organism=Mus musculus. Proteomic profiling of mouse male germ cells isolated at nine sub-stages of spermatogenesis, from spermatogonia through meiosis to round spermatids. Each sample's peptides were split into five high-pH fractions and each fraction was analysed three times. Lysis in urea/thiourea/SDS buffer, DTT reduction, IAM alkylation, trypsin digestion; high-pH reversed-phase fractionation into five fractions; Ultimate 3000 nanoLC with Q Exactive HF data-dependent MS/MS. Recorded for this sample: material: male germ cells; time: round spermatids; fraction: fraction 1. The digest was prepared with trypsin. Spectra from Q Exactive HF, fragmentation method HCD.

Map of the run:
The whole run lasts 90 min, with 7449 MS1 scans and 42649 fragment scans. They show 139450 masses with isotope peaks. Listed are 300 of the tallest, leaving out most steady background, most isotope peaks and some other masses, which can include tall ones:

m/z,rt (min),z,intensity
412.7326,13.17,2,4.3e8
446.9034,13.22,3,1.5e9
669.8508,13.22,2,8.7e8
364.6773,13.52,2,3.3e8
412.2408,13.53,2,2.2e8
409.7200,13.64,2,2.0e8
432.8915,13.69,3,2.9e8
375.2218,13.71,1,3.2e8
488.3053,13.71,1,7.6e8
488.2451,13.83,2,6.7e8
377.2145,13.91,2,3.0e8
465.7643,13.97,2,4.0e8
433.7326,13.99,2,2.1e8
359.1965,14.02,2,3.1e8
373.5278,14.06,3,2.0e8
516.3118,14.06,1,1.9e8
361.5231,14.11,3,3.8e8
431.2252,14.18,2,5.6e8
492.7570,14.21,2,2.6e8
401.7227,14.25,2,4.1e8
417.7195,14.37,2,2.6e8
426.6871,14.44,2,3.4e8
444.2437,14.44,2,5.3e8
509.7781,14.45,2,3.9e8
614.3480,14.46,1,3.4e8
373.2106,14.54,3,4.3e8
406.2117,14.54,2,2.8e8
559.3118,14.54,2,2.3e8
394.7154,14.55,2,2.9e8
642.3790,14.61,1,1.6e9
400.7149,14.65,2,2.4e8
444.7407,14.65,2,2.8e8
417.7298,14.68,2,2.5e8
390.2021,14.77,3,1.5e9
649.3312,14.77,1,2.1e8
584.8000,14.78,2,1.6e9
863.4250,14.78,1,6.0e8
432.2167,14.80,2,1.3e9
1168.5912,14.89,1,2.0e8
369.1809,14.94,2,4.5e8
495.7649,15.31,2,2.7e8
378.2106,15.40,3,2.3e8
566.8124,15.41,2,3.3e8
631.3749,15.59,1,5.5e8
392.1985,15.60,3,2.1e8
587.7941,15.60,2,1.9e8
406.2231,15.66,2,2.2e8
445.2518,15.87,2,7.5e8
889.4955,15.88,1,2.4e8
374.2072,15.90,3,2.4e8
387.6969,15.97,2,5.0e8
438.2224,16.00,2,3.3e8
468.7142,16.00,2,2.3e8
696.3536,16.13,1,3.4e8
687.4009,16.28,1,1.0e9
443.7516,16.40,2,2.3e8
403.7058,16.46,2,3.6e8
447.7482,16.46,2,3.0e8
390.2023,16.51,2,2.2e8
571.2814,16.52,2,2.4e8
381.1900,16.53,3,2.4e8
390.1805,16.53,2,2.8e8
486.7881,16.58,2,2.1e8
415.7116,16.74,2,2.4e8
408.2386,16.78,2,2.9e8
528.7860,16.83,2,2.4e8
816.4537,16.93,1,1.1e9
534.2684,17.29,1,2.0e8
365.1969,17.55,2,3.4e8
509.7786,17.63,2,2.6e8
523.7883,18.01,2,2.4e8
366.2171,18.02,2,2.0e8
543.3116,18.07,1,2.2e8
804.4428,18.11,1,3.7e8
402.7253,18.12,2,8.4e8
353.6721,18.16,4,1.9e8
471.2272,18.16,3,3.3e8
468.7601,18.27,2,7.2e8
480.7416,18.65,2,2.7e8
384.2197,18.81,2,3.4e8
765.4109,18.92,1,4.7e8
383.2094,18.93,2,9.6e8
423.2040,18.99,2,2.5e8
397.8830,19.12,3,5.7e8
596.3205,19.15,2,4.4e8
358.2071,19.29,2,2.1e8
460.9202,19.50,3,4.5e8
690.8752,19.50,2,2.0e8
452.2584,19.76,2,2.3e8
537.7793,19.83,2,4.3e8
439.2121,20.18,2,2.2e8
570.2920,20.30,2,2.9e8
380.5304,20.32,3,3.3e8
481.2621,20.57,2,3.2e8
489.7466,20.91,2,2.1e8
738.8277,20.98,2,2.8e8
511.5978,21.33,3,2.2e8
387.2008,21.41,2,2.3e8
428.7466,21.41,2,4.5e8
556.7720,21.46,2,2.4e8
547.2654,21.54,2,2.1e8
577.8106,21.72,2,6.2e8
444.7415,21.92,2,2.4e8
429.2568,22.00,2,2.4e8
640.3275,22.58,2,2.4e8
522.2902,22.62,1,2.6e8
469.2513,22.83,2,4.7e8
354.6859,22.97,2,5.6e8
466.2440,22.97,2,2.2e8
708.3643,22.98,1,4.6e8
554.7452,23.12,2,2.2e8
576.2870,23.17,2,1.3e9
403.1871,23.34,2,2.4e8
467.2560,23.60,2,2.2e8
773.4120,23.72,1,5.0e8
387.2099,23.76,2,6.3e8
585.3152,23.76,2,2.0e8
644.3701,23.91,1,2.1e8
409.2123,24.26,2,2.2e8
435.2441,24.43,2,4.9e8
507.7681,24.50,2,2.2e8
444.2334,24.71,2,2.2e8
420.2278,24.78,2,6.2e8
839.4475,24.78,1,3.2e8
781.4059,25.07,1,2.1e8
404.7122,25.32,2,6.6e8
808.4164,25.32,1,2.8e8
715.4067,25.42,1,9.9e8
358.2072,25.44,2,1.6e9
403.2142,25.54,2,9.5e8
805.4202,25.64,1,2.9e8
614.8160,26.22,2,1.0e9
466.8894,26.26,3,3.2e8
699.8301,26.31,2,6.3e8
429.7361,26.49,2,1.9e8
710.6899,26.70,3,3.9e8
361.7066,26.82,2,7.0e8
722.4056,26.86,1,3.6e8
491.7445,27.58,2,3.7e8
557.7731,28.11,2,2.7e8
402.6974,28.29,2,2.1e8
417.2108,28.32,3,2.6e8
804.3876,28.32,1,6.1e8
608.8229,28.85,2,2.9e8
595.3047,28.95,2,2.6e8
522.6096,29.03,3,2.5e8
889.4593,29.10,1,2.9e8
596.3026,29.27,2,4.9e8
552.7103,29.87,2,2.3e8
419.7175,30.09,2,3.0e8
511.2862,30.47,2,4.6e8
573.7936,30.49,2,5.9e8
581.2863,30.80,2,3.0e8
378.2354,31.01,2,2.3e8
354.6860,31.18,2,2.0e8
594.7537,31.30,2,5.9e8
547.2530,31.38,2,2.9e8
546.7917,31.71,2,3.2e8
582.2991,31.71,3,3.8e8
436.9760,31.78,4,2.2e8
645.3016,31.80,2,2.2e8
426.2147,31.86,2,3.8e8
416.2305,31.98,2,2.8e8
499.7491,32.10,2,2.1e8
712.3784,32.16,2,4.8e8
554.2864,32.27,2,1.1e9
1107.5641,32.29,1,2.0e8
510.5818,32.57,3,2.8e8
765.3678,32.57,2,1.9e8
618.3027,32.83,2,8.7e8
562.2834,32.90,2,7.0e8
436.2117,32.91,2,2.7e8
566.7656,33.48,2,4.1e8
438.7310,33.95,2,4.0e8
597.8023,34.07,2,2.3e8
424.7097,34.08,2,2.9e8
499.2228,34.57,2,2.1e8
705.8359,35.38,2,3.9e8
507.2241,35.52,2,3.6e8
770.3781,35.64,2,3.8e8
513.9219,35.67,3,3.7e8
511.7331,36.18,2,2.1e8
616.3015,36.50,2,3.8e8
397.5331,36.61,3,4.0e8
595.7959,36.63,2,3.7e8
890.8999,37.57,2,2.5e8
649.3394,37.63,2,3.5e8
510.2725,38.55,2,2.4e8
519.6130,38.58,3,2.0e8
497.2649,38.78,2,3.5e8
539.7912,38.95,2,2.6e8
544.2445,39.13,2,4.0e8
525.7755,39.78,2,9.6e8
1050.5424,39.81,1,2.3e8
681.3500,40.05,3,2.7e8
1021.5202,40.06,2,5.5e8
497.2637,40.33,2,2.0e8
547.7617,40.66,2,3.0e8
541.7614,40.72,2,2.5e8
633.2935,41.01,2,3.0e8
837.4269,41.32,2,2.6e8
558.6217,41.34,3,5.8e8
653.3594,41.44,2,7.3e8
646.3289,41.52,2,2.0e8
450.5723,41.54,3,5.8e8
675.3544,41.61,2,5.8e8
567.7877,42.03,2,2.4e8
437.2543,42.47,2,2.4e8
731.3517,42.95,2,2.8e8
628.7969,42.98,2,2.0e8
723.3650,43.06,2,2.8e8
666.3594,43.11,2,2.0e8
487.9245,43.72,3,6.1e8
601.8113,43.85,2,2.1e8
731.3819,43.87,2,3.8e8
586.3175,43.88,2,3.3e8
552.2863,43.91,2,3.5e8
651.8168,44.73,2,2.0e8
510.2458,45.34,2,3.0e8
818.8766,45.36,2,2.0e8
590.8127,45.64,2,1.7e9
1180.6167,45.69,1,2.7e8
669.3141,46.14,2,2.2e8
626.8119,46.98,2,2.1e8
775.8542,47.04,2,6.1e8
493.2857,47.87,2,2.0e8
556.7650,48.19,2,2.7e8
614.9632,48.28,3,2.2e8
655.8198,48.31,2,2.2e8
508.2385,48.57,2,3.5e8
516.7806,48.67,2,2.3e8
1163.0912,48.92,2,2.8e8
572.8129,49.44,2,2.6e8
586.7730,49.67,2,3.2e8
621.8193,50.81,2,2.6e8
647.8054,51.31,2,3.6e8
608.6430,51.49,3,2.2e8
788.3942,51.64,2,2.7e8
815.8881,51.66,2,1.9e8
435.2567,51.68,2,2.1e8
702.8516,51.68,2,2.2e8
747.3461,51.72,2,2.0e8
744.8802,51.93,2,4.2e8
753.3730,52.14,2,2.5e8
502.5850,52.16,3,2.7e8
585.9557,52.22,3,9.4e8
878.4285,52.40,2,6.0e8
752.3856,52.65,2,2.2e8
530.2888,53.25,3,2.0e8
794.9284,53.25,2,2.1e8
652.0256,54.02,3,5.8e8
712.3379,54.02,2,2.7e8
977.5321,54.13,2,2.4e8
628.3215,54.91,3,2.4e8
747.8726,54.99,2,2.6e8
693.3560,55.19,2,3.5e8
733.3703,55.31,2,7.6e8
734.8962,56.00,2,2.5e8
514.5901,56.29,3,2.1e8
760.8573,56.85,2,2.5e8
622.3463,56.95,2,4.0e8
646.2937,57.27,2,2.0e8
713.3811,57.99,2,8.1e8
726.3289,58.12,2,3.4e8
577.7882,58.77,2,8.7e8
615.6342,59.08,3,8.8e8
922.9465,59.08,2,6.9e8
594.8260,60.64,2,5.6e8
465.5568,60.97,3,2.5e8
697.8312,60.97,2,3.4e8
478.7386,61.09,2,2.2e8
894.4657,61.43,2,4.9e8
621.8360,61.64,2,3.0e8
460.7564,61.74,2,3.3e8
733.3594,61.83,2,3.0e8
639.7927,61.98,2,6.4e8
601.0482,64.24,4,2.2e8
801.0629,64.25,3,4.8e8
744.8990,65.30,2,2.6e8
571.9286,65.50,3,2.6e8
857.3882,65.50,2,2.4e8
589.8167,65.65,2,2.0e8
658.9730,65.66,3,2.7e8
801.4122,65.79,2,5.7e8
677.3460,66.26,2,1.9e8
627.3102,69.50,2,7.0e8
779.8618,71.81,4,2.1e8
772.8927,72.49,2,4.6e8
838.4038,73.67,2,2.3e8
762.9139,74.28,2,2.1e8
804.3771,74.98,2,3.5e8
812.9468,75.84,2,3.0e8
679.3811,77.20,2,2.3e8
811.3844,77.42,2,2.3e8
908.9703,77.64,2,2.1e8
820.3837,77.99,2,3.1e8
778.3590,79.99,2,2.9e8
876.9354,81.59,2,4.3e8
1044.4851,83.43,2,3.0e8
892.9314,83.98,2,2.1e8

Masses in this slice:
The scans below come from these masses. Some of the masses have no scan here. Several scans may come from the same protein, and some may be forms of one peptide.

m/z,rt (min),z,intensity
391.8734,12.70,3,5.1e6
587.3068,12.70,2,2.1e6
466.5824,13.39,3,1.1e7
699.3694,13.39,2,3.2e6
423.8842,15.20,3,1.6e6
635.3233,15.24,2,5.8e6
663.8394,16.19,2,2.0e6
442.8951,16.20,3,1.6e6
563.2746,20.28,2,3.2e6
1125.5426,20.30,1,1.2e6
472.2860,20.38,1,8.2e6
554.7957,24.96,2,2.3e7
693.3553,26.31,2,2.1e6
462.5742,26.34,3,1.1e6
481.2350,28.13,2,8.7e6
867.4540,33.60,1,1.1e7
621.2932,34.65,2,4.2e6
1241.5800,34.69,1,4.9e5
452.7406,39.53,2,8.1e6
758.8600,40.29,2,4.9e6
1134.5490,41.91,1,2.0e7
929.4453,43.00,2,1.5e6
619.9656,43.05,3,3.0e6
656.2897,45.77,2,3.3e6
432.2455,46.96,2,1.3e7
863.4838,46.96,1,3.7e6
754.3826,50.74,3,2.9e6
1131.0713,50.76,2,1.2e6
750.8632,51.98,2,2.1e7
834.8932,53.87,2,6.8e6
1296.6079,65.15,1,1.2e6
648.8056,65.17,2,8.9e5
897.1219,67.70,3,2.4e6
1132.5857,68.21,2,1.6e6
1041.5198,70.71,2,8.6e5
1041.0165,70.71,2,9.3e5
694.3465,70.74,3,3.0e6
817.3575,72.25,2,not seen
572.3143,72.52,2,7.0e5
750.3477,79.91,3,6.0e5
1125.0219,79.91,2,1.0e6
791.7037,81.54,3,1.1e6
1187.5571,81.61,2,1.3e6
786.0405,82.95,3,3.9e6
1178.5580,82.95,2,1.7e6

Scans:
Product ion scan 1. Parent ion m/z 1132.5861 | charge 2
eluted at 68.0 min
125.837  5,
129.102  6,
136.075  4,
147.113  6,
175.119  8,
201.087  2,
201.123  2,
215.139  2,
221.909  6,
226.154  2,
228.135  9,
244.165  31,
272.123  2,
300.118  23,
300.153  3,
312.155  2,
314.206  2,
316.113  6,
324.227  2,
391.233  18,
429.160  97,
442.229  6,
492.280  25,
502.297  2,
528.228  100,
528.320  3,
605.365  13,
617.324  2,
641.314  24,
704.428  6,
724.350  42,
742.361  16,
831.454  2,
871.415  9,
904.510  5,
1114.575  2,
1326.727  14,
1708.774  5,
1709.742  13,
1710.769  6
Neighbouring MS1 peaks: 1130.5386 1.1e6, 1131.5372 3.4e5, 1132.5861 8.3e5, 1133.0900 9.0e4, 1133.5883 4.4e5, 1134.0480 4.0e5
Candidate: VLNGPDGEGVPEAVVTLN[+0.9840]NQIK
Est. probability: 0.55
Source protein: BOS complex subunit NOMO1 (Nomo1, Q6GQT9), if the peptide is right
Assignments: y1-18 129.10, y1 147.11, y4 502.30, y5 617.32, y7 831.45, y12 1326.73

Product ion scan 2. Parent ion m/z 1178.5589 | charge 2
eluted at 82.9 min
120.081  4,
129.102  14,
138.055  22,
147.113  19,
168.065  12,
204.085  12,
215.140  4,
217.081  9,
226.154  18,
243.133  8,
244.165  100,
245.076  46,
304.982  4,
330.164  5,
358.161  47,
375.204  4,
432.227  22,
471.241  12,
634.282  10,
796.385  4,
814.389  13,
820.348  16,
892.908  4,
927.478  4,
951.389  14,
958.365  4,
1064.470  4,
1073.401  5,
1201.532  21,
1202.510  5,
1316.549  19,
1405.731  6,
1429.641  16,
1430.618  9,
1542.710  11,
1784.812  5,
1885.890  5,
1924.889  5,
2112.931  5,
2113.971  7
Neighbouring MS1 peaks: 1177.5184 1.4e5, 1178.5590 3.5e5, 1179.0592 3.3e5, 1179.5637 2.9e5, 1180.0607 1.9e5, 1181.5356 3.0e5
Candidate: DELLTNQLIDHLMGESDGMPK
Est. probability: 0.99
Source protein: WD repeat-containing protein 19 (Wdr19, Q3UGF1)
Assignments: y1-18 129.10, y1 147.11, internal LT 215.14, a2 217.08, y2-18 226.15, internal EL 243.13, y2 244.17, b2 245.08, a3 330.16, b3 358.16, y3 375.20, y4 432.23, b4 471.24, y6 634.28, b7-18 796.39, b7 814.39, y8 820.35, y16^2 892.91, b8 927.48, y9 951.39, y10 1064.47, y11 1201.53, y12 1316.55, b12 1405.73, y13 1429.64, y14 1542.71, y16 1784.81, y17 1885.89, b17 1924.89, b19 2112.93

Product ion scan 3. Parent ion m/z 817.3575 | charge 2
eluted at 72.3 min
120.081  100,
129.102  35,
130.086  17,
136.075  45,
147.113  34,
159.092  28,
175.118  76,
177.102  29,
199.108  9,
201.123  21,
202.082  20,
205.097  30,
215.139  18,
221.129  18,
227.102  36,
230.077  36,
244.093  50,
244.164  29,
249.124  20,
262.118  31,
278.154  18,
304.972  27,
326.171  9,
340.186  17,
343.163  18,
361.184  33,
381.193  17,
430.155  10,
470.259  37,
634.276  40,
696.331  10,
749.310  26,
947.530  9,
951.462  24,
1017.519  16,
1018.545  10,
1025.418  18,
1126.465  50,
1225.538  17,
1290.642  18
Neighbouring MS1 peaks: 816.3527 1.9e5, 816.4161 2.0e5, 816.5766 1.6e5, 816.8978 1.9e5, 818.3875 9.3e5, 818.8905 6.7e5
Candidate: GFGFVTFEN[+0.9840]SADADR
Est. probability: 0.99
Source protein: RNA binding protein fox-1 homolog 2 (Rbfox2, Q8BP71) (or a close relative)
Assignments: imm. F 120.08, y1 175.12, a2 177.10, internal VT 201.12, b2 205.10, internal TF-28 221.13, internal TF 249.12, b3 262.12, y3 361.18, y6 634.28, y7 749.31, y9 1025.42, y10 1126.47, y11 1225.54

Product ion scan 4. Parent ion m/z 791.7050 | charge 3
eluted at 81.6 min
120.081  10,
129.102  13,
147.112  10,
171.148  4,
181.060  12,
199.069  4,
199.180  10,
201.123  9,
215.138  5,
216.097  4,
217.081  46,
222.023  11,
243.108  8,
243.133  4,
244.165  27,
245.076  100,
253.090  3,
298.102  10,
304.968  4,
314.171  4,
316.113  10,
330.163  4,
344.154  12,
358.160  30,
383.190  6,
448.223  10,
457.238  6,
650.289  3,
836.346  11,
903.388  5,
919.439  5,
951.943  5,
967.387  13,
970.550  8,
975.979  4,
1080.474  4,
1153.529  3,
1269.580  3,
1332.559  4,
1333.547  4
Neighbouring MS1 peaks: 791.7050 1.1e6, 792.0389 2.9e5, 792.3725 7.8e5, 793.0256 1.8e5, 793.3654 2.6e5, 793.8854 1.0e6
Candidate: DELLTNQLIDHLMGESDGM[+15.9949]PK selected as M+1
Est. probability: 0.85
Other candidates: DELLTN[+0.9840]QLIDHLMGESDGM[+15.9949]PK, 0.10
The 1 Da shift has two readings: isotope or deamidation.
Source protein: WD repeat-containing protein 19 (Wdr19, Q3UGF1)
Assignments (top candidate): y1-18 129.10, y1 147.11, internal LT 215.14, y4-17^2 216.10, a2 217.08, internal NQ 243.11, internal EL 243.13, y2 244.17, b2 245.08, a3 330.16, b3 358.16, y4 448.22, internal LTNQ 457.24, y6 650.29, y8 836.35, y9-64 903.39, y9 967.39, y10 1080.47, y11-64 1153.53, y12 1332.56

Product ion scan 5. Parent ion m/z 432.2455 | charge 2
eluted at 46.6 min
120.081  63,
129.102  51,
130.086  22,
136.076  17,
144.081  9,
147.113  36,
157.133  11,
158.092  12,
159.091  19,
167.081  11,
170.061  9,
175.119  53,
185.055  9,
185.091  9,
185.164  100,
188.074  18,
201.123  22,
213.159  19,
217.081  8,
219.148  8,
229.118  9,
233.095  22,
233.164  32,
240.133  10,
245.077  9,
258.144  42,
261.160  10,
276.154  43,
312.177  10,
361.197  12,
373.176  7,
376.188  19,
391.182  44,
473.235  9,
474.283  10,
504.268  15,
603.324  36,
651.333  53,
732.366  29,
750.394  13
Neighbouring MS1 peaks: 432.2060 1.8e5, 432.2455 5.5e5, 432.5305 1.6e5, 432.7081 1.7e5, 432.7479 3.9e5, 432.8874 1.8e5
Candidate: LVFIDEK
Est. probability: 0.95
Source protein: WD repeat-containing protein 19 (Wdr19, Q3UGF1) (or a close relative)
Assignments: imm. F 120.08, y1-18 129.10, y1-17 130.09, y1 147.11, a2 185.16, internal ID-28 201.12, b2 213.16, internal DE-28 217.08, internal ID 229.12, internal FI-28 233.16, internal DE 245.08, y2-18 258.14, internal FI 261.16, y2 276.15, internal FID 376.19, y3 391.18, y4 504.27, y5 651.33

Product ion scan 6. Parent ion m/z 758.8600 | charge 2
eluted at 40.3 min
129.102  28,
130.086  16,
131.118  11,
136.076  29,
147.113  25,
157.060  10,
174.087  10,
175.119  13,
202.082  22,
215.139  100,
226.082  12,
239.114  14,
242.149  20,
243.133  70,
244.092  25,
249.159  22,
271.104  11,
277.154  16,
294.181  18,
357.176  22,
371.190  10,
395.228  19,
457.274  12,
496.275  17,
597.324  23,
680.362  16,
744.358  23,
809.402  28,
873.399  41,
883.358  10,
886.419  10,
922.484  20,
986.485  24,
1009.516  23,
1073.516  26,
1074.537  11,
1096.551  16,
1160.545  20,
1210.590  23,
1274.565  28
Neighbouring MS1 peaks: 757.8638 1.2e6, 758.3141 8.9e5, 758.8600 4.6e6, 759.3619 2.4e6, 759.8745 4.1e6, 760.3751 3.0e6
Candidate: LENSSLEM[+15.9949]TTTFK
Est. probability: 0.99
Source protein: Thymocyte nuclear protein 1 (Thyn1, Q91YJ3)
Assignments: y1-18 129.10, y1-17 130.09, y1 147.11, internal NS-28 174.09, internal NS 202.08, a2 215.14, internal EN-18 226.08, b2 243.13, internal EN 244.09, y2-17 277.15, y2 294.18, b3 357.18, y3 395.23, y4 496.28, y5 597.32, y6-64 680.36, y6 744.36, y7-64 809.40, y7 873.40, y8-64 922.48, y8 986.49, y9-64 1009.52, y9 1073.52, y10-64 1096.55, y10 1160.55, y11-64 1210.59

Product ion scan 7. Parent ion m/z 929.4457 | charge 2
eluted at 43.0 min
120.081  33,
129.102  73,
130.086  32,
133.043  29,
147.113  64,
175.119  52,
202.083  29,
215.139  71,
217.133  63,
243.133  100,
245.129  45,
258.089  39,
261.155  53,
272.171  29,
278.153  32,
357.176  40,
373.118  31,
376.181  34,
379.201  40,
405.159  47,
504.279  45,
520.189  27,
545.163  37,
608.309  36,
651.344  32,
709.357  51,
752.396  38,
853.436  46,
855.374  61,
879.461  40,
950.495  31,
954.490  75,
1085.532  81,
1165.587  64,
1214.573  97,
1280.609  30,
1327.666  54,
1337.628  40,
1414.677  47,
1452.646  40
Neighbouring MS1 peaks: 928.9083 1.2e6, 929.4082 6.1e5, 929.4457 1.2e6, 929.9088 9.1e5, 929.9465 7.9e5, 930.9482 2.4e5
Against scan 6, the neutral mass is about 341.17 Da heavier. The peaks in common include scan 6's b2, b3 and y1. Shifted by that mass: scan 6's y6 to 1085.53 (y10 here), y7 to 1214.57 (y11 here), y8 to 1327.67 (y12 here), y9 to 1414.68 (y13 here).
Candidate: LENSSLEMTTTFKN[+0.9840]GGK
Est. probability: 0.99
Source protein: Thymocyte nuclear protein 1 (Thyn1, Q91YJ3)
Assignments: imm. F 120.08, y1-18 129.10, y1-17 130.09, y1 147.11, internal NS 202.08, a2 215.14, b2 243.13, y3 261.16, b3 357.18, y4 376.18, y5 504.28, y6 651.34, y7 752.40, y8 853.44, y9 954.49, y10 1085.53, y11 1214.57, y12 1327.67, y13 1414.68

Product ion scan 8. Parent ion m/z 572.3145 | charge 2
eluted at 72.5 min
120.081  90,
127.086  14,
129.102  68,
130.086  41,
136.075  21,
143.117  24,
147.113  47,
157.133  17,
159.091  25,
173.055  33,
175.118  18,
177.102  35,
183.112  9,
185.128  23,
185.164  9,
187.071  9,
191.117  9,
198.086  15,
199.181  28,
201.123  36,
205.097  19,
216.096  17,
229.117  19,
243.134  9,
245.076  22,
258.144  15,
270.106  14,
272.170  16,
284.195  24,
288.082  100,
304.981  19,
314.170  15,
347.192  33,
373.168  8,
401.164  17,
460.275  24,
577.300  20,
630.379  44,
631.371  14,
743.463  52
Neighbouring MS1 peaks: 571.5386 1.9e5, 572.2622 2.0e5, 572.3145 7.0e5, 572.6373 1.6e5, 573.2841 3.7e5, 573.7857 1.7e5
Candidate: DGDILAVIAEK
Est. probability: 0.99
Source protein: WD repeat-containing protein 19 (Wdr19, Q3UGF1)
Assignments: y1-18 129.10, y1-17 130.09, y1 147.11, b2 173.06, y2-18 258.14, internal LAV 284.20, b3 288.08, internal IAE 314.17, y3 347.19, a4 373.17, b4 401.16, y4 460.28, y6 630.38, y7 743.46

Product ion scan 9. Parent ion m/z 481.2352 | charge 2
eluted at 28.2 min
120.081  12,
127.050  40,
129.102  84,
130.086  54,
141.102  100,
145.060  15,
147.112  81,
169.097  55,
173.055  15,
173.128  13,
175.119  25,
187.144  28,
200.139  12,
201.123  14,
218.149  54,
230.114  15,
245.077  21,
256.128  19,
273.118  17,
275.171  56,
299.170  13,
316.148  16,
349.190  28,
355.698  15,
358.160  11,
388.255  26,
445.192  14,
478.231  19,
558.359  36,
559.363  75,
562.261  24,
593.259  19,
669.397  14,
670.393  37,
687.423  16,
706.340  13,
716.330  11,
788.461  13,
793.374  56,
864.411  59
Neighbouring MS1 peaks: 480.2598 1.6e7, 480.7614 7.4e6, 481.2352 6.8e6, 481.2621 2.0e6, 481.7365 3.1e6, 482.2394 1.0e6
Candidate: PASLDEMAK
Est. probability: 0.99
Source protein: Saccharopine dehydrogenase-like oxidoreductase (Sccpdh, Q8R127)
Assignments: y1-18 129.10, y1-17 130.09, a2 141.10, y1 147.11, b2 169.10, y2-18 200.14, y2-17 201.12, y2 218.15, internal DE 245.08, b3 256.13, internal SLD 316.15, y3 349.19, internal LDE 358.16, internal SLDE 445.19, y4 478.23, y5 593.26, y6 706.34, y7 793.37, y8 864.41

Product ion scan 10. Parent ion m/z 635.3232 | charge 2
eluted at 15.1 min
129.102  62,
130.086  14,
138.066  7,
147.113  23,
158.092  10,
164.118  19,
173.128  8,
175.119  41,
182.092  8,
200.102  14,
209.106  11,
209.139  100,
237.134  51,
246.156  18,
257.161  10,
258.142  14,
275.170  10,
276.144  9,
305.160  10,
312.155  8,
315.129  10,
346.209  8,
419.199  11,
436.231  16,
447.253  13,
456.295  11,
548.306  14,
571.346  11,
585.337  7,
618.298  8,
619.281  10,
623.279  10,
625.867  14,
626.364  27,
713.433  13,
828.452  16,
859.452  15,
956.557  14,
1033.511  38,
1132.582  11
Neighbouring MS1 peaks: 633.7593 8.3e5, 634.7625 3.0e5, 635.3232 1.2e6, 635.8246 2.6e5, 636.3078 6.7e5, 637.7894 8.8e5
Candidate: HVSSPDVTTAQK
Est. probability: 0.99
Source protein: Tyrosyl-DNA phosphodiesterase 1 (Tdp1, Q8BJ37)
Assignments: y1-18 129.10, y1-17 130.09, y1 147.11, internal AQ 200.10, a2 209.14, b2 237.13, y2-18 257.16, y2-17 258.14, y2 275.17, internal PDV 312.16, y3 346.21, y4 447.25, y5 548.31, b6 623.28, y8 859.45, y10 1033.51, y11 1132.58

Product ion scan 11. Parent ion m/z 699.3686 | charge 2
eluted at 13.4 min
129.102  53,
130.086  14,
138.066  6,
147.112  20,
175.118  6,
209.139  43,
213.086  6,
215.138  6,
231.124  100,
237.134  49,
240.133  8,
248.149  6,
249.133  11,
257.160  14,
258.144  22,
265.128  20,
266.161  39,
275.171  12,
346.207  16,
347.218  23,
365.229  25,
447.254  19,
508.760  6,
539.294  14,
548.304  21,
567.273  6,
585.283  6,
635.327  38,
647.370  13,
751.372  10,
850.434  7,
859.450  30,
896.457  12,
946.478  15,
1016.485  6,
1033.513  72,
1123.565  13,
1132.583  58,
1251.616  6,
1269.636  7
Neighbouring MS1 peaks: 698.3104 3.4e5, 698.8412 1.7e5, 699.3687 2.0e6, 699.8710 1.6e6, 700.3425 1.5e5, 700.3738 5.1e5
Against scan 10, this peptide measures about 128.09 Da heavier. The peaks in common include that scan's y1, y2, y3, y4, y5, y8, y10 and y11. Moved by the same mass: that scan's b2 to 365.23 (b3 here), b6 to 751.37 (b7 here).
Candidate: KHVSSPDVTTAQK
Est. probability: 0.99
Source protein: Tyrosyl-DNA phosphodiesterase 1 (Tdp1, Q8BJ37)
Assignments: y1-18 129.10, y1-17 130.09, y1 147.11, internal HV-28 209.14, internal PD 213.09, internal HV 237.13, b2-18 248.15, b2-17 249.13, y2-18 257.16, y2-17 258.14, b2 266.16, y2 275.17, y3 346.21, b3-18 347.22, b3 365.23, y4 447.25, b5 539.29, y5 548.30, internal PDVTTA 585.28, y12^2 635.33, y6 647.37, b7 751.37, b8 850.43, y8 859.45, y9 946.48, y10-17 1016.49, y10 1033.51, b11 1123.57, y11 1132.58, y12 1269.64

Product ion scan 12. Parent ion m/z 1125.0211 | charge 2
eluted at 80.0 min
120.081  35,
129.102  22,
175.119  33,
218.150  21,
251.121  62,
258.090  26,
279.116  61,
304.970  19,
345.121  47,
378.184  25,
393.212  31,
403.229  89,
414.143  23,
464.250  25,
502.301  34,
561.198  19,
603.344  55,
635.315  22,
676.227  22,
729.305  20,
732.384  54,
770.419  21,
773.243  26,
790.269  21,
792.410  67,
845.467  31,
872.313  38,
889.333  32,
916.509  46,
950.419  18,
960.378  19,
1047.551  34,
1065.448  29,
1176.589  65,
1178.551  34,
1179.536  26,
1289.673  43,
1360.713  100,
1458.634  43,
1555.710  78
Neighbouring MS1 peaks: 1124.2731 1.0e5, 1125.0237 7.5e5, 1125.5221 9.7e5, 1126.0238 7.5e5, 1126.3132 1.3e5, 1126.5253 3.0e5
Candidate: C[+57.0215]PSSEDNVAIEMAIETVGQAK
Est. probability: 0.99
Source protein: WD repeat-containing protein 19 (Wdr19, Q3UGF1)
Assignments: y1-18 129.10, y2 218.15, b2 258.09, b3 345.12, y4 403.23, b4-18 414.14, y5 502.30, b5 561.20, y6 603.34, b6 676.23, y7 732.38, b7-17 773.24, b7 790.27, y8 845.47, b8-17 872.31, b8 889.33, y9 916.51, b9 960.38, y10 1047.55, y11 1176.59, y12 1289.67, y13 1360.71

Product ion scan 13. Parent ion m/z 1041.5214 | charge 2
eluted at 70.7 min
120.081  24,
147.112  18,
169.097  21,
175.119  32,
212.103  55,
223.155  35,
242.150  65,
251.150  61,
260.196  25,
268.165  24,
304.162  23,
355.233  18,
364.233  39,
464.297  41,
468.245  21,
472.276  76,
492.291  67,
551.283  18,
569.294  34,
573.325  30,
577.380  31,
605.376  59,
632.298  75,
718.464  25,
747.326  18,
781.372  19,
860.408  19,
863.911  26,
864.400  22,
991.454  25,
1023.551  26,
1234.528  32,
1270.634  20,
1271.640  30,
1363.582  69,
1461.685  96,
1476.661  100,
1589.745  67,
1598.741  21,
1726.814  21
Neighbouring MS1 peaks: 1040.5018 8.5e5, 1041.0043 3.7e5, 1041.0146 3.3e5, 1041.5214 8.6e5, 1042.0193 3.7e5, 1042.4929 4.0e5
Candidate: IQLHLIENEMLDAQEER selected as M+1
Est. probability: 0.99
Source protein: WD repeat-containing protein 19 (Wdr19, Q3UGF1)
Assignments: y1 175.12, internal LH-28 223.16, b2 242.15, internal LH 251.15, y2 304.16, b3 355.23, internal LHL 364.23, a4 464.30, b8-18^2 472.28, b4 492.29, a5 577.38, b5 605.38, y5 632.30, b6 718.46, y6 747.33, y7 860.41, y14^2 863.91, y8 991.45, y10 1234.53, y11 1363.58, y12 1476.66, y13 1589.75, y14 1726.81

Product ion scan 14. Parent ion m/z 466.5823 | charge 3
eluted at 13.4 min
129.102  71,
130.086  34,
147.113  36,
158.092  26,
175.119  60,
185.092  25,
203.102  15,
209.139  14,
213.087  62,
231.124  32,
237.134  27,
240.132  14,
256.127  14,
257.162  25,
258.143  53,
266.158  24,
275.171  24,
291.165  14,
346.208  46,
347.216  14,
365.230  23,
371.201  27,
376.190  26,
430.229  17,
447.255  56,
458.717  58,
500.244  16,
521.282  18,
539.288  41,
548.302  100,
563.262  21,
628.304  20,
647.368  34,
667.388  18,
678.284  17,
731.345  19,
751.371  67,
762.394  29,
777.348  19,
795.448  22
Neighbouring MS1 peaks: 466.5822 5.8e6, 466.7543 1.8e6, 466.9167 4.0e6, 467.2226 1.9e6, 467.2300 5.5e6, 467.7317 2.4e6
Same neutral mass as scan 11, in a different charge state and at about the same time. Shared peaks include that scan's b5, b7, y1, y2, y3, y4, y5 and y6.
Candidate: KHVSSPDVTTAQK
Est. probability: 0.99
Source protein: Tyrosyl-DNA phosphodiesterase 1 (Tdp1, Q8BJ37)
Assignments: y1-18 129.10, y1-17 130.09, y1 147.11, internal SP 185.09, internal TT 203.10, internal HV-28 209.14, internal PD 213.09, internal HV 237.13, y2-18 257.16, y2-17 258.14, b2 266.16, y2 275.17, y3 346.21, b3-18 347.22, b3 365.23, b7^2 376.19, y8^2 430.23, y4 447.26, b5-18 521.28, b5 539.29, y5 548.30, y6 647.37, b7 751.37, y7 762.39

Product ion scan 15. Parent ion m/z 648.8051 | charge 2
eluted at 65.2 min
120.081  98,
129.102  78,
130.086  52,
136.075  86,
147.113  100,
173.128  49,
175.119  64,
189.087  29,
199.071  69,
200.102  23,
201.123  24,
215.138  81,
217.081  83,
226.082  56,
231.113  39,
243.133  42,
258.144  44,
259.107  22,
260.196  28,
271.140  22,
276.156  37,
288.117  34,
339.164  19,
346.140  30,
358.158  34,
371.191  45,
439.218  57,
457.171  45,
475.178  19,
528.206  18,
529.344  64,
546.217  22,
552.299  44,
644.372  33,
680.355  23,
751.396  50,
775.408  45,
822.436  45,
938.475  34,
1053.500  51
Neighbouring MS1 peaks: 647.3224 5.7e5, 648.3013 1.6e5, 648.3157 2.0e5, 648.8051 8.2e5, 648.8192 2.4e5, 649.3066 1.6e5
Candidate: [-17.0265]-QFSEAAQLYEK
Est. probability: 0.99
Source protein: WD repeat-containing protein 19 (Wdr19, Q3UGF1)
Assignments: imm. F 120.08, y1-18 129.10, y1-17 130.09, imm. Y 136.08, y1 147.11, internal SE-28 189.09, internal SE-18 199.07, internal AQ 200.10, internal SE 217.08, a2 231.11, y2-18 258.14, b2 259.11, internal AAQ 271.14, y2 276.16, internal SEA 288.12, b3 346.14, y3 439.22, b4-18 457.17, b4 475.18, b5-18 528.21, b5 546.22, y4 552.30, y5 680.36, y6 751.40, y7 822.44

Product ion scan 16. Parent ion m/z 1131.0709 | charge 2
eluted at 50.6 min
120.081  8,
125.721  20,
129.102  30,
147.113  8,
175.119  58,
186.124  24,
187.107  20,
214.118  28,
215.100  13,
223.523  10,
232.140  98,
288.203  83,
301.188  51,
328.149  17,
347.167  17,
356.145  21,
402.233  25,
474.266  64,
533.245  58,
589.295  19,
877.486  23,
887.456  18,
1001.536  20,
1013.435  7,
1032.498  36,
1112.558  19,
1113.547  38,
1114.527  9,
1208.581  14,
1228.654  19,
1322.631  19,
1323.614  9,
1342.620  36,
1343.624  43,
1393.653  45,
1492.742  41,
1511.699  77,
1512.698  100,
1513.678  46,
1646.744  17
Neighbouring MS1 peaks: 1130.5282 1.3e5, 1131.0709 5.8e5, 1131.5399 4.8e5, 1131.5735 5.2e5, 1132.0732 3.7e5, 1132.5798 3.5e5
Candidate: DVLGPSTVVANSDEPQHLTPGK
Est. probability: 0.90
Source protein: Oxysterol-binding protein-related protein 8 (Osbpl8, B9EJ86)
Assignments: y1-18 129.10, y1 147.11, y2-18 186.12, a2 187.11, b2 215.10, y3 301.19, y4 402.23, y8 877.49, y11 1208.58, y12 1322.63, y13 1393.65, y14 1492.74

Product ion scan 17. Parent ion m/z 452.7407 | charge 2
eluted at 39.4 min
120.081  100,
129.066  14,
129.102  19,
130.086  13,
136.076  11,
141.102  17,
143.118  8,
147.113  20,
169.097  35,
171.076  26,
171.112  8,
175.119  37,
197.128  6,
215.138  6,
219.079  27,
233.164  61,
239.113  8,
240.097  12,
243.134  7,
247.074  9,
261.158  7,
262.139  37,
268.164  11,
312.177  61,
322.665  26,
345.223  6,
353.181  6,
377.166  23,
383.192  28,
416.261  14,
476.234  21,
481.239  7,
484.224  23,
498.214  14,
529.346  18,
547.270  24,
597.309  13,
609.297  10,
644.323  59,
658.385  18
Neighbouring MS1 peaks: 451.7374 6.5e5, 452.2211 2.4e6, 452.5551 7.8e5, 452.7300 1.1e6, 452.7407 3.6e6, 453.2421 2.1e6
Candidate: LFPAVDDK
Est. probability: 0.99
Source protein: WD repeat-containing protein 19 (Wdr19, Q3UGF1)
Assignments: imm. F 120.08, y1-18 129.10, y1-17 130.09, internal PA-28 141.10, internal AV-28 143.12, y1 147.11, internal PA 169.10, internal AV 171.11, a2 233.16, b2 261.16, y2 262.14, internal PAV 268.16, y6^2 322.67, y3 377.17, internal PAVD 383.19, y4 476.23, y5 547.27, y6 644.32
Apparently also in the isolation window: DMELAVAR, 2+, precursor 452.73. Ions: y1 175.12, b2 247.07, y3 345.22, y4 416.26, y5 529.35, y6 658.39

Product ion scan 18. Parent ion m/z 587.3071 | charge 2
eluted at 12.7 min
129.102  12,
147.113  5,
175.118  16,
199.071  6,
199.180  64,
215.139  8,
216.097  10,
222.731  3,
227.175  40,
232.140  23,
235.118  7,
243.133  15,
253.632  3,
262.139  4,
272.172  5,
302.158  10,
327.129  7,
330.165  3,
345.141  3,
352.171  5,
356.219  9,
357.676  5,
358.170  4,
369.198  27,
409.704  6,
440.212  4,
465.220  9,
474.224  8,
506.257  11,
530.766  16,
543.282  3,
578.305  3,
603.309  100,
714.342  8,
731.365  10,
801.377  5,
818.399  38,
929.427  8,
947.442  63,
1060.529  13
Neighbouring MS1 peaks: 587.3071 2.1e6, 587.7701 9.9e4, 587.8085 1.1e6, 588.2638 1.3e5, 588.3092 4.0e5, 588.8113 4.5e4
Candidate: ILESQPHHGR
Est. probability: 0.99
Source protein: GPI ethanolamine phosphate transferase 3, catalytic subunit (Pigo, Q9JJI6)
Assignments: y1 175.12, a2 199.18, internal LE-28 215.14, internal SQ 216.10, b2 227.18, y2 232.14, internal PH 235.12, internal LE 243.13, y5^2 302.16, internal ESQ-18 327.13, internal LES 330.17, internal ESQ 345.14, y3-17 352.17, b3 356.22, y6-17^2 357.68, y3 369.20, y7^2 409.70, y8-18^2 465.22, y8^2 474.22, y4 506.26, y9^2 530.77, parent-18^2 578.31, y5 603.31, y6-17 714.34, y6 731.37, y7-17 801.38, y7 818.40, y8-18 929.43, y8 947.44, y9 1060.53

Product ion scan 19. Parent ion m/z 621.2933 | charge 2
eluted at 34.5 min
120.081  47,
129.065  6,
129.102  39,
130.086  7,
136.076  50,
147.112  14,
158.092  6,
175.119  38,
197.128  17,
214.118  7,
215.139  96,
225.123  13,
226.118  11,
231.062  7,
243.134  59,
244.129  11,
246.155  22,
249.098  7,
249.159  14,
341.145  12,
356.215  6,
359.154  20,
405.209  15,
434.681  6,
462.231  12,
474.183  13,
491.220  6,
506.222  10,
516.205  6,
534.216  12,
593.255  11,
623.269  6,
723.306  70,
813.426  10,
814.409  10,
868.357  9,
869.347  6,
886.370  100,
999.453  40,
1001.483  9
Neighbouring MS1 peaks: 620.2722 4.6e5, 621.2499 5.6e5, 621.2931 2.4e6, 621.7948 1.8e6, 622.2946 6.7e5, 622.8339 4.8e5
Candidate: ELIYTC[+57.0215]SEAR
Est. probability: 0.99
Source protein: Tyrosyl-DNA phosphodiesterase 1 (Tdp1, Q8BJ37)
Assignments: imm. Y 136.08, y1-17 158.09, y1 175.12, a2 215.14, b2-18 225.12, b2 243.13, y2 246.16, b3 356.22, y7-18^2 434.68, y4 462.23, y8-18^2 491.22, y6 723.31, y7-18 868.36, y7-17 869.35, y7 886.37, y8 999.45

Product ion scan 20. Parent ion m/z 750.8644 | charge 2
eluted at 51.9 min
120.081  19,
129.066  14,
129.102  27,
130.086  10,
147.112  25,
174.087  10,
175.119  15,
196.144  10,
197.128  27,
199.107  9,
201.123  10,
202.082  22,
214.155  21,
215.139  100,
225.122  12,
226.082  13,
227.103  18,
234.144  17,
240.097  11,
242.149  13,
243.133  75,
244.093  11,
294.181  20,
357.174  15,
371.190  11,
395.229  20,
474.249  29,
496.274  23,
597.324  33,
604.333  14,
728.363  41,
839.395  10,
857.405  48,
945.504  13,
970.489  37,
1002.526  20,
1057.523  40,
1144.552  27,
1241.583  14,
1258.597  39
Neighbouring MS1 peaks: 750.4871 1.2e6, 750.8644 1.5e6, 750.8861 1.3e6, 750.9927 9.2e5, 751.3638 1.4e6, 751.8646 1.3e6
Relative to scan 6, the neutral mass is about 15.99 Da lighter. Recurring here: scan 6's b2, b3, y1, y2, y3, y4 and y5. Moved by the same mass: scan 6's y6 to 728.36, y7 to 857.41, y8 to 970.49, y9 to 1057.52, y10 to 1144.55.
Candidate: LENSSLEMTTTFK
Est. probability: 0.99
Source protein: Thymocyte nuclear protein 1 (Thyn1, Q91YJ3)
Assignments: imm. F 120.08, y1-18 129.10, y1-17 130.09, y1 147.11, internal NS-28 174.09, internal SL 201.12, internal NS 202.08, a2 215.14, b2-18 225.12, internal EN-18 226.08, b2 243.13, internal EN 244.09, y2 294.18, b3 357.17, y3 395.23, y4 496.27, y5 597.32, y6 728.36, y7-18 839.40, y7 857.41, y8 970.49, y9 1057.52, y10 1144.55, y11 1258.60

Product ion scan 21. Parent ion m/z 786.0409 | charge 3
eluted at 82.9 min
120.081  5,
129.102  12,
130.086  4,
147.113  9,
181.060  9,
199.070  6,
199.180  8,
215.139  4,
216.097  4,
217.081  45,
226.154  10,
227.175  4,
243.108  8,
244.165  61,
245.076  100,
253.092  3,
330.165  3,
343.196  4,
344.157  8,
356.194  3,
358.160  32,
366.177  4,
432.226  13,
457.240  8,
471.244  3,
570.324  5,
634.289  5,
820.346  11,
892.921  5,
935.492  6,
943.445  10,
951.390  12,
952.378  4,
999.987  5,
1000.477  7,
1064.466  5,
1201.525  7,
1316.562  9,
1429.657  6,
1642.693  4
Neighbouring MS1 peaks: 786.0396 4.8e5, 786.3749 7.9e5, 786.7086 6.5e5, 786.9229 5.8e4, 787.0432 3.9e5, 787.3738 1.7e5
The same neutral mass as scan 2, in a different charge state and at about the same time. Shared peaks include that scan's y6, y8, y9, y10, y11, y12, y13 and y16^2.
Candidate: DELLTNQLIDHLMGESDGMPK
Est. probability: 0.99
Source protein: WD repeat-containing protein 19 (Wdr19, Q3UGF1)
Assignments: y1-18 129.10, y1-17 130.09, y1 147.11, internal LL-28 199.18, internal LT 215.14, internal TN 216.10, a2 217.08, y2-18 226.15, internal LL 227.18, internal NQ 243.11, y2 244.17, b2 245.08, internal DH 253.09, a3 330.17, internal TNQ 344.16, internal NQL 356.19, b3 358.16, internal IDH 366.18, y4 432.23, internal LTNQ 457.24, b4 471.24, y6 634.29, y8 820.35, y16^2 892.92, y17^2 943.45, y9 951.39, y18^2 999.99, y10 1064.47, y11 1201.53, y12 1316.56, y13 1429.66

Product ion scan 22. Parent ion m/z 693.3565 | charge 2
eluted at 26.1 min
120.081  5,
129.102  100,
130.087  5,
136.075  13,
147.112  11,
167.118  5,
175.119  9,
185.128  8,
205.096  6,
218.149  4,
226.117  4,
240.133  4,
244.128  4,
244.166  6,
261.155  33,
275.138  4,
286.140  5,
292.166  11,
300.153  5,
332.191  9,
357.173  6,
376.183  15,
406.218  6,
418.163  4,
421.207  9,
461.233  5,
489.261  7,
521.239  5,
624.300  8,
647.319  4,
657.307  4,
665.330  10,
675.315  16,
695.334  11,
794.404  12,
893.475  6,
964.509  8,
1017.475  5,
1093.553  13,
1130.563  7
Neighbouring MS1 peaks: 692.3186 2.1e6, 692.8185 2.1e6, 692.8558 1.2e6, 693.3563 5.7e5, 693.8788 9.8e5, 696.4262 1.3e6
Candidate: YKEAVVAYENAK selected as M+1
Est. probability: 0.99
Source protein: WD repeat-containing protein 19 (Wdr19, Q3UGF1)
Assignments: y1-18 129.10, y1-17 130.09, imm. Y 136.08, y1 147.11, y2 218.15, b2-17 275.14, b2 292.17, internal EAV 300.15, y3 332.19, b3 421.21, y4 461.23, y5 624.30, y6 695.33, y7 794.40, y8 893.48, y9 964.51, y10 1093.55

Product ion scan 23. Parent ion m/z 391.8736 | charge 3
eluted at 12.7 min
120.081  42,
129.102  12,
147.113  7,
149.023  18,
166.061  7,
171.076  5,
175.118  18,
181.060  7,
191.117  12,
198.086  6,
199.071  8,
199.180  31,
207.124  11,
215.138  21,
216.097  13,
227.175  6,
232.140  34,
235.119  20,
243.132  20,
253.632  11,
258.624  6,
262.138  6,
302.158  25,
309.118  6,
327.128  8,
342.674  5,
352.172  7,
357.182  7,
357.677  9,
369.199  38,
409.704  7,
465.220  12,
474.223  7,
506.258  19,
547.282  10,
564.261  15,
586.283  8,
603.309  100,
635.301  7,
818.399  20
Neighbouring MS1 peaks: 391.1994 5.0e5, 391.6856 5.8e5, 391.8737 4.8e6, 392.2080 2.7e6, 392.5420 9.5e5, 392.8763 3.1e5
The same neutral mass as scan 18, in a different charge state and at about the same time. Recurring here: scan 18's y2, y3, y4, y5, y5^2, y7, y7^2 and y8^2.
Candidate: ILESQPHHGR
Est. probability: 0.99
Source protein: GPI ethanolamine phosphate transferase 3, catalytic subunit (Pigo, Q9JJI6)
Assignments: y1 175.12, internal SQ-18 198.09, a2 199.18, internal PH-28 207.12, internal LE-28 215.14, internal SQ 216.10, b2 227.18, y2 232.14, internal PH 235.12, internal LE 243.13, y4^2 253.63, y5^2 302.16, y3-17 352.17, y6-17^2 357.68, y3 369.20, y7^2 409.70, y8-18^2 465.22, y8^2 474.22, y4 506.26, y5-17 586.28, y5 603.31, y7 818.40

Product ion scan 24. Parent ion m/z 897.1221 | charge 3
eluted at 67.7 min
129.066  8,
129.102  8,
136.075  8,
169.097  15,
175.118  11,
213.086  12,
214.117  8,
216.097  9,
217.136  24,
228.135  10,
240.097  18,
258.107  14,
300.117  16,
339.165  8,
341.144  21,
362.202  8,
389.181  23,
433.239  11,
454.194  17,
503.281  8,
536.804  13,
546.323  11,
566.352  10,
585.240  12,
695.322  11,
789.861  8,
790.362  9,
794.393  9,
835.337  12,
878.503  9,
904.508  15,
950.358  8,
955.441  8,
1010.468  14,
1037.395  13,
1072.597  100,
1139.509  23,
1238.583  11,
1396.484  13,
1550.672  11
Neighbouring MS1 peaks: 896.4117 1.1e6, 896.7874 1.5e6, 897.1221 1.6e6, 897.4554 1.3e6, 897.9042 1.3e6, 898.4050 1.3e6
Candidate: not identified

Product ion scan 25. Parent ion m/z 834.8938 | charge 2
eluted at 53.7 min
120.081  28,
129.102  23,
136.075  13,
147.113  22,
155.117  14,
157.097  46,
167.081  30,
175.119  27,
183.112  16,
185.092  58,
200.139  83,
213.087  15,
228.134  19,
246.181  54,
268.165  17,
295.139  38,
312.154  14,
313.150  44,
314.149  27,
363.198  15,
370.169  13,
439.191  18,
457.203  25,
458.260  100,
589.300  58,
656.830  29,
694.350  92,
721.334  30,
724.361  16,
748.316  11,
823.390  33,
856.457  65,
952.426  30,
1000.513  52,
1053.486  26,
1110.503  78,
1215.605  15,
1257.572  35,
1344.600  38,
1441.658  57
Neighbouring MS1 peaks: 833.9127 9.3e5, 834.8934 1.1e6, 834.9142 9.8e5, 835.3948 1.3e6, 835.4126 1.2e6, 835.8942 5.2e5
Candidate: NLPSFGTEEPAYSTR
Est. probability: 0.99
Source protein: Histone acetyltransferase KAT7 (Kat7, Q5SVQ0)
Assignments: imm. F 120.08, imm. Y 136.08, internal PS-28 157.10, internal PS-18 167.08, y1 175.12, internal PS 185.09, a2 200.14, b2 228.13, y3 363.20, y6 694.35, y13^2 721.33, y7 823.39, y8 952.43, y9 1053.49, y10 1110.50, y11 1257.57, y12 1344.60, y13 1441.66

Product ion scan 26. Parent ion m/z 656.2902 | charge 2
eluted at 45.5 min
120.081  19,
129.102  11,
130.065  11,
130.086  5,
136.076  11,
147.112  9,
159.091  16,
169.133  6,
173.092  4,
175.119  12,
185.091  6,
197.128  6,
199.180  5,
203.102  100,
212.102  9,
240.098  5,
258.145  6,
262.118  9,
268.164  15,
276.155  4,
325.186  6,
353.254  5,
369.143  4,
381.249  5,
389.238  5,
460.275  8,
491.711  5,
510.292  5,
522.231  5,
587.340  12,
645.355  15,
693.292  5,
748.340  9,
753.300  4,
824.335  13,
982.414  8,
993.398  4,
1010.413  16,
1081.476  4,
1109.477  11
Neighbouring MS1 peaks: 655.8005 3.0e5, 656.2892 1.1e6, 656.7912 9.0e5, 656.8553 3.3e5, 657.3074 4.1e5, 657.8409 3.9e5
Candidate: APDTHGNMWVPS
Est. probability: 0.90
Source protein: Tyrosyl-DNA phosphodiesterase 1 (Tdp1, Q8BJ37)
Assignments: imm. W 159.09, internal VP-28 169.13, y2-18 185.09, internal VP 197.13, y2 203.10, b5 522.23, b7 693.29, b8 824.34, a9 982.41, b9-17 993.40, b9 1010.41, b10 1109.48

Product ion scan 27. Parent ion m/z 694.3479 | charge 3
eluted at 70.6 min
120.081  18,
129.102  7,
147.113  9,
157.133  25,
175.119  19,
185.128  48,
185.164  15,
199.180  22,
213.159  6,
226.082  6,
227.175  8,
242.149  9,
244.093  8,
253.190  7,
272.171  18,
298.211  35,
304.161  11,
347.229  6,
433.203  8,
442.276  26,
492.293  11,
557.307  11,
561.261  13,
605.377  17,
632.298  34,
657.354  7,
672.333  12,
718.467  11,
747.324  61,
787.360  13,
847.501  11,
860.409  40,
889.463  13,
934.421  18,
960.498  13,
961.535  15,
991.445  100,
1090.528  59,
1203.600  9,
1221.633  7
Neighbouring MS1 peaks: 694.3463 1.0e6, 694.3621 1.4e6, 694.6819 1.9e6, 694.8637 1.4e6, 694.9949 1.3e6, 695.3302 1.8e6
Candidate: IQLHLIENEMLDAQEER
Est. probability: 0.99
Source protein: WD repeat-containing protein 19 (Wdr19, Q3UGF1)
Assignments: y1 175.12, internal LI-28 199.18, internal EN-18 226.08, internal LI 227.18, b2 242.15, internal EN 244.09, y2 304.16, y3 433.20, b4 492.29, y4 561.26, b5 605.38, y5 632.30, y6 747.32, b7 847.50, y7 860.41, y8 991.45, b10 1221.63

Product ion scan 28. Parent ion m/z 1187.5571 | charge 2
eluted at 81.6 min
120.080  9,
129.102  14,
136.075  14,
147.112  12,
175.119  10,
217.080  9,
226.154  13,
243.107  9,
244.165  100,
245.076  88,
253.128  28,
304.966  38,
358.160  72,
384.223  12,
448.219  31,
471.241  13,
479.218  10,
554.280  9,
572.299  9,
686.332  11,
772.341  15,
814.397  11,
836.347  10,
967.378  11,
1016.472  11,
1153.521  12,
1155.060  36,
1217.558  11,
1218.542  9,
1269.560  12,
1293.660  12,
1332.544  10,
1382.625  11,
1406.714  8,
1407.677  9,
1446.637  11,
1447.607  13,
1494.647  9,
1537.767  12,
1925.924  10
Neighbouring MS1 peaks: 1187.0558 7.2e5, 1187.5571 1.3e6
Candidate: DELLTNQLIDHLMGESDGM[+15.9949]PK selected as M+2
Est. probability: 0.98
Source protein: WD repeat-containing protein 19 (Wdr19, Q3UGF1)
Assignments: y1-18 129.10, y1 147.11, a2 217.08, y2-18 226.15, internal NQ 243.11, y2 244.17, b2 245.08, b3 358.16, y4-64 384.22, y4 448.22, b4 471.24, b5-18 554.28, b5 572.30, b6 686.33, y8-64 772.34, b7 814.40, y8 836.35, y9 967.38, y10-64 1016.47, y11-64 1153.52, y12 1332.54

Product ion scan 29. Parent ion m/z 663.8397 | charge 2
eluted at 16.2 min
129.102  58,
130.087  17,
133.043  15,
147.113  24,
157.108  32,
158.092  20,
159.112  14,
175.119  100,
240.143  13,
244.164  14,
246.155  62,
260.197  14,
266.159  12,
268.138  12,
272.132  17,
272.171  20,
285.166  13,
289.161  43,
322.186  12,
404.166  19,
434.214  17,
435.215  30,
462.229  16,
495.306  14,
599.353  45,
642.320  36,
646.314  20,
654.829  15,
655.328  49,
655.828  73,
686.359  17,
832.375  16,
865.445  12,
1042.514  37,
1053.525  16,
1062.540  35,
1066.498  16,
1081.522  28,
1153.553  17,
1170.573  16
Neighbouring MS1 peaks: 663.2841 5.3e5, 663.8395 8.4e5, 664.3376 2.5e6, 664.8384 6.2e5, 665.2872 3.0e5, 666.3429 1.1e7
Candidate: RQPLPGSESEAR
Est. probability: 0.99
Source protein: GPI ethanolamine phosphate transferase 3, catalytic subunit (Pigo, Q9JJI6)
Assignments: y1-18 157.11, y1-17 158.09, y1 175.12, y2 246.16, b2-17 268.14, b2 285.17, y4 462.23, b4 495.31, parent-18^2 654.83, parent-17^2 655.33, parent-17^2 iso1 655.83, y8 832.38, b8 865.45, y10 1042.51, a10 1053.53, b10 1081.52, y11-17 1153.55, y11 1170.57

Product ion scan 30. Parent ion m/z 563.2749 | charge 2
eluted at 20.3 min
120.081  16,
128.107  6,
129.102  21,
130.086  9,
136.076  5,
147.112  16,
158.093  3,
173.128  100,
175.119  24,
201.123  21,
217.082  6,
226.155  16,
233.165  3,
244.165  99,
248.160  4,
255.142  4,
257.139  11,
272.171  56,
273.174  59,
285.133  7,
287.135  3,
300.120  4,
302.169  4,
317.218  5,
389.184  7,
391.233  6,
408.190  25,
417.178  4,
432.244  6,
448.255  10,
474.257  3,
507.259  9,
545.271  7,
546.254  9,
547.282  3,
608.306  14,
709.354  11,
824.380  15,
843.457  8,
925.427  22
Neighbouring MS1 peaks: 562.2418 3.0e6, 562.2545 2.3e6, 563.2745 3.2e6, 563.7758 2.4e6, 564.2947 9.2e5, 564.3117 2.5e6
Candidate: SITN[+0.9840]TTVC[+57.0215]TK
Est. probability: 0.99
Source protein: Splicing factor 1 (Sf1, Q64213)
Assignments: y1-18 129.10, y1-17 130.09, y1 147.11, a2 173.13, b2 201.12, y2 248.16, b3 302.17, y3 408.19, y4 507.26, y5 608.31, y6 709.35, y7 824.38, y8 925.43

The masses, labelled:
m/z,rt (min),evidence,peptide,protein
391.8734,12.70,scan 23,ILESQPHHGR,Pigo
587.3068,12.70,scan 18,ILESQPHHGR,Pigo
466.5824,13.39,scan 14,KHVSSPDVTTAQK,Tdp1
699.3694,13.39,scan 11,KHVSSPDVTTAQK,Tdp1
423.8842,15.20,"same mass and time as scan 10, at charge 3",HVSSPDVTTAQK,Tdp1
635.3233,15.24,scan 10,HVSSPDVTTAQK,Tdp1
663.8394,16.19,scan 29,RQPLPGSESEAR,Pigo
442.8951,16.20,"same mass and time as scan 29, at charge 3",RQPLPGSESEAR,Pigo
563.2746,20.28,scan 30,SITN[+0.9840]TTVC[+57.0215]TK,Sf1
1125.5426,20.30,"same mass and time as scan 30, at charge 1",SITN[+0.9840]TTVC[+57.0215]TK,Sf1
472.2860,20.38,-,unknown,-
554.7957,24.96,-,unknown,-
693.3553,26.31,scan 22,YKEAVVAYENAK selected as M+1,Wdr19
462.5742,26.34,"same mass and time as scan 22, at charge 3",YKEAVVAYENAK selected as M+1,Wdr19
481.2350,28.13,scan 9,PASLDEMAK,Sccpdh
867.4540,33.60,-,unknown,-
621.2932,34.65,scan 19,ELIYTC[+57.0215]SEAR,Tdp1
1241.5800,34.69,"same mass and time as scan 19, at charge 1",ELIYTC[+57.0215]SEAR,Tdp1
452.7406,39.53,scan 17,LFPAVDDK,Wdr19
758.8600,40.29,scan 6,LENSSLEM[+15.9949]TTTFK,Thyn1
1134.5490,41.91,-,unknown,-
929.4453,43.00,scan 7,LENSSLEMTTTFKN[+0.9840]GGK,Thyn1
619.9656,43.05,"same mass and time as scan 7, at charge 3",LENSSLEMTTTFKN[+0.9840]GGK,Thyn1
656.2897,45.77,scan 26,APDTHGNMWVPS,Tdp1
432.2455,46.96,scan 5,LVFIDEK,Wdr19 (or a close relative)
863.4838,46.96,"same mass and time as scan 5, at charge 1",LVFIDEK,Wdr19 (or a close relative)
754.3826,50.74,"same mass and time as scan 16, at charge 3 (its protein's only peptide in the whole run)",DVLGPSTVVANSDEPQHLTPGK,Osbpl8 (rests on one peptide)
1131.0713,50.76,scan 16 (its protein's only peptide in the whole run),DVLGPSTVVANSDEPQHLTPGK,Osbpl8 (rests on one peptide)
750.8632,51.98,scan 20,LENSSLEMTTTFK,Thyn1
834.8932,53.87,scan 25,NLPSFGTEEPAYSTR,Kat7
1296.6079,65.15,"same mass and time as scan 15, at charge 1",[-17.0265]-QFSEAAQLYEK,Wdr19
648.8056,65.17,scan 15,[-17.0265]-QFSEAAQLYEK,Wdr19
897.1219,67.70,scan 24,unknown,-
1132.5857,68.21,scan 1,VLNGPDGEGVPEAVVTLN[+0.9840]NQIK (uncertain),"Nomo1, if the peptide is right"
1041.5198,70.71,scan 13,IQLHLIENEMLDAQEER selected as M+1,Wdr19
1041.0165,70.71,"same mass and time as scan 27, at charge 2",IQLHLIENEMLDAQEER,Wdr19
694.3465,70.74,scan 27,IQLHLIENEMLDAQEER,Wdr19
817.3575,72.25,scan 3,GFGFVTFEN[+0.9840]SADADR,Rbfox2 (or a close relative)
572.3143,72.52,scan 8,DGDILAVIAEK,Wdr19
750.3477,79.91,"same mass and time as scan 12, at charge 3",C[+57.0215]PSSEDNVAIEMAIETVGQAK,Wdr19
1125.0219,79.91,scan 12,C[+57.0215]PSSEDNVAIEMAIETVGQAK,Wdr19
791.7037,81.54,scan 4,DELLTNQLIDHLMGESDGM[+15.9949]PK selected as M+1,Wdr19
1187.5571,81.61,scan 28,DELLTNQLIDHLMGESDGM[+15.9949]PK selected as M+2,Wdr19
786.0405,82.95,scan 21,DELLTNQLIDHLMGESDGMPK,Wdr19
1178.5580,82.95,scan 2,DELLTNQLIDHLMGESDGMPK,Wdr19

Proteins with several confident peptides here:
- Scans 2, 4, 5, 8, 12, 13, 15, 17, 21, 22, 27 and 28: 8 peptides of WD repeat-containing protein 19 (Wdr19, Q3UGF1). These scans cover residues 65-75, 448-464, 468-475, 529-535, 855-865, 911-922 and 1046-1087 of its 1341 residues. 1 of the peptides could also come from a close relative.
- Scans 6, 7 and 20: 2 peptides of Thymocyte nuclear protein 1 (Thyn1, Q91YJ3). These scans cover residues 36-52 of its 226 residues.
- Scans 10, 11, 14, 19 and 26: 4 peptides of Tyrosyl-DNA phosphodiesterase 1 (Tdp1, Q8BJ37). These scans cover residues 43-52, 115-127 and 598-609 of its 609 residues.
- Scans 18, 23 and 29: 2 peptides of GPI ethanolamine phosphate transferase 3, catalytic subunit (Pigo, Q9JJI6). These scans cover residues 110-119 and 973-984 of its 1093 residues.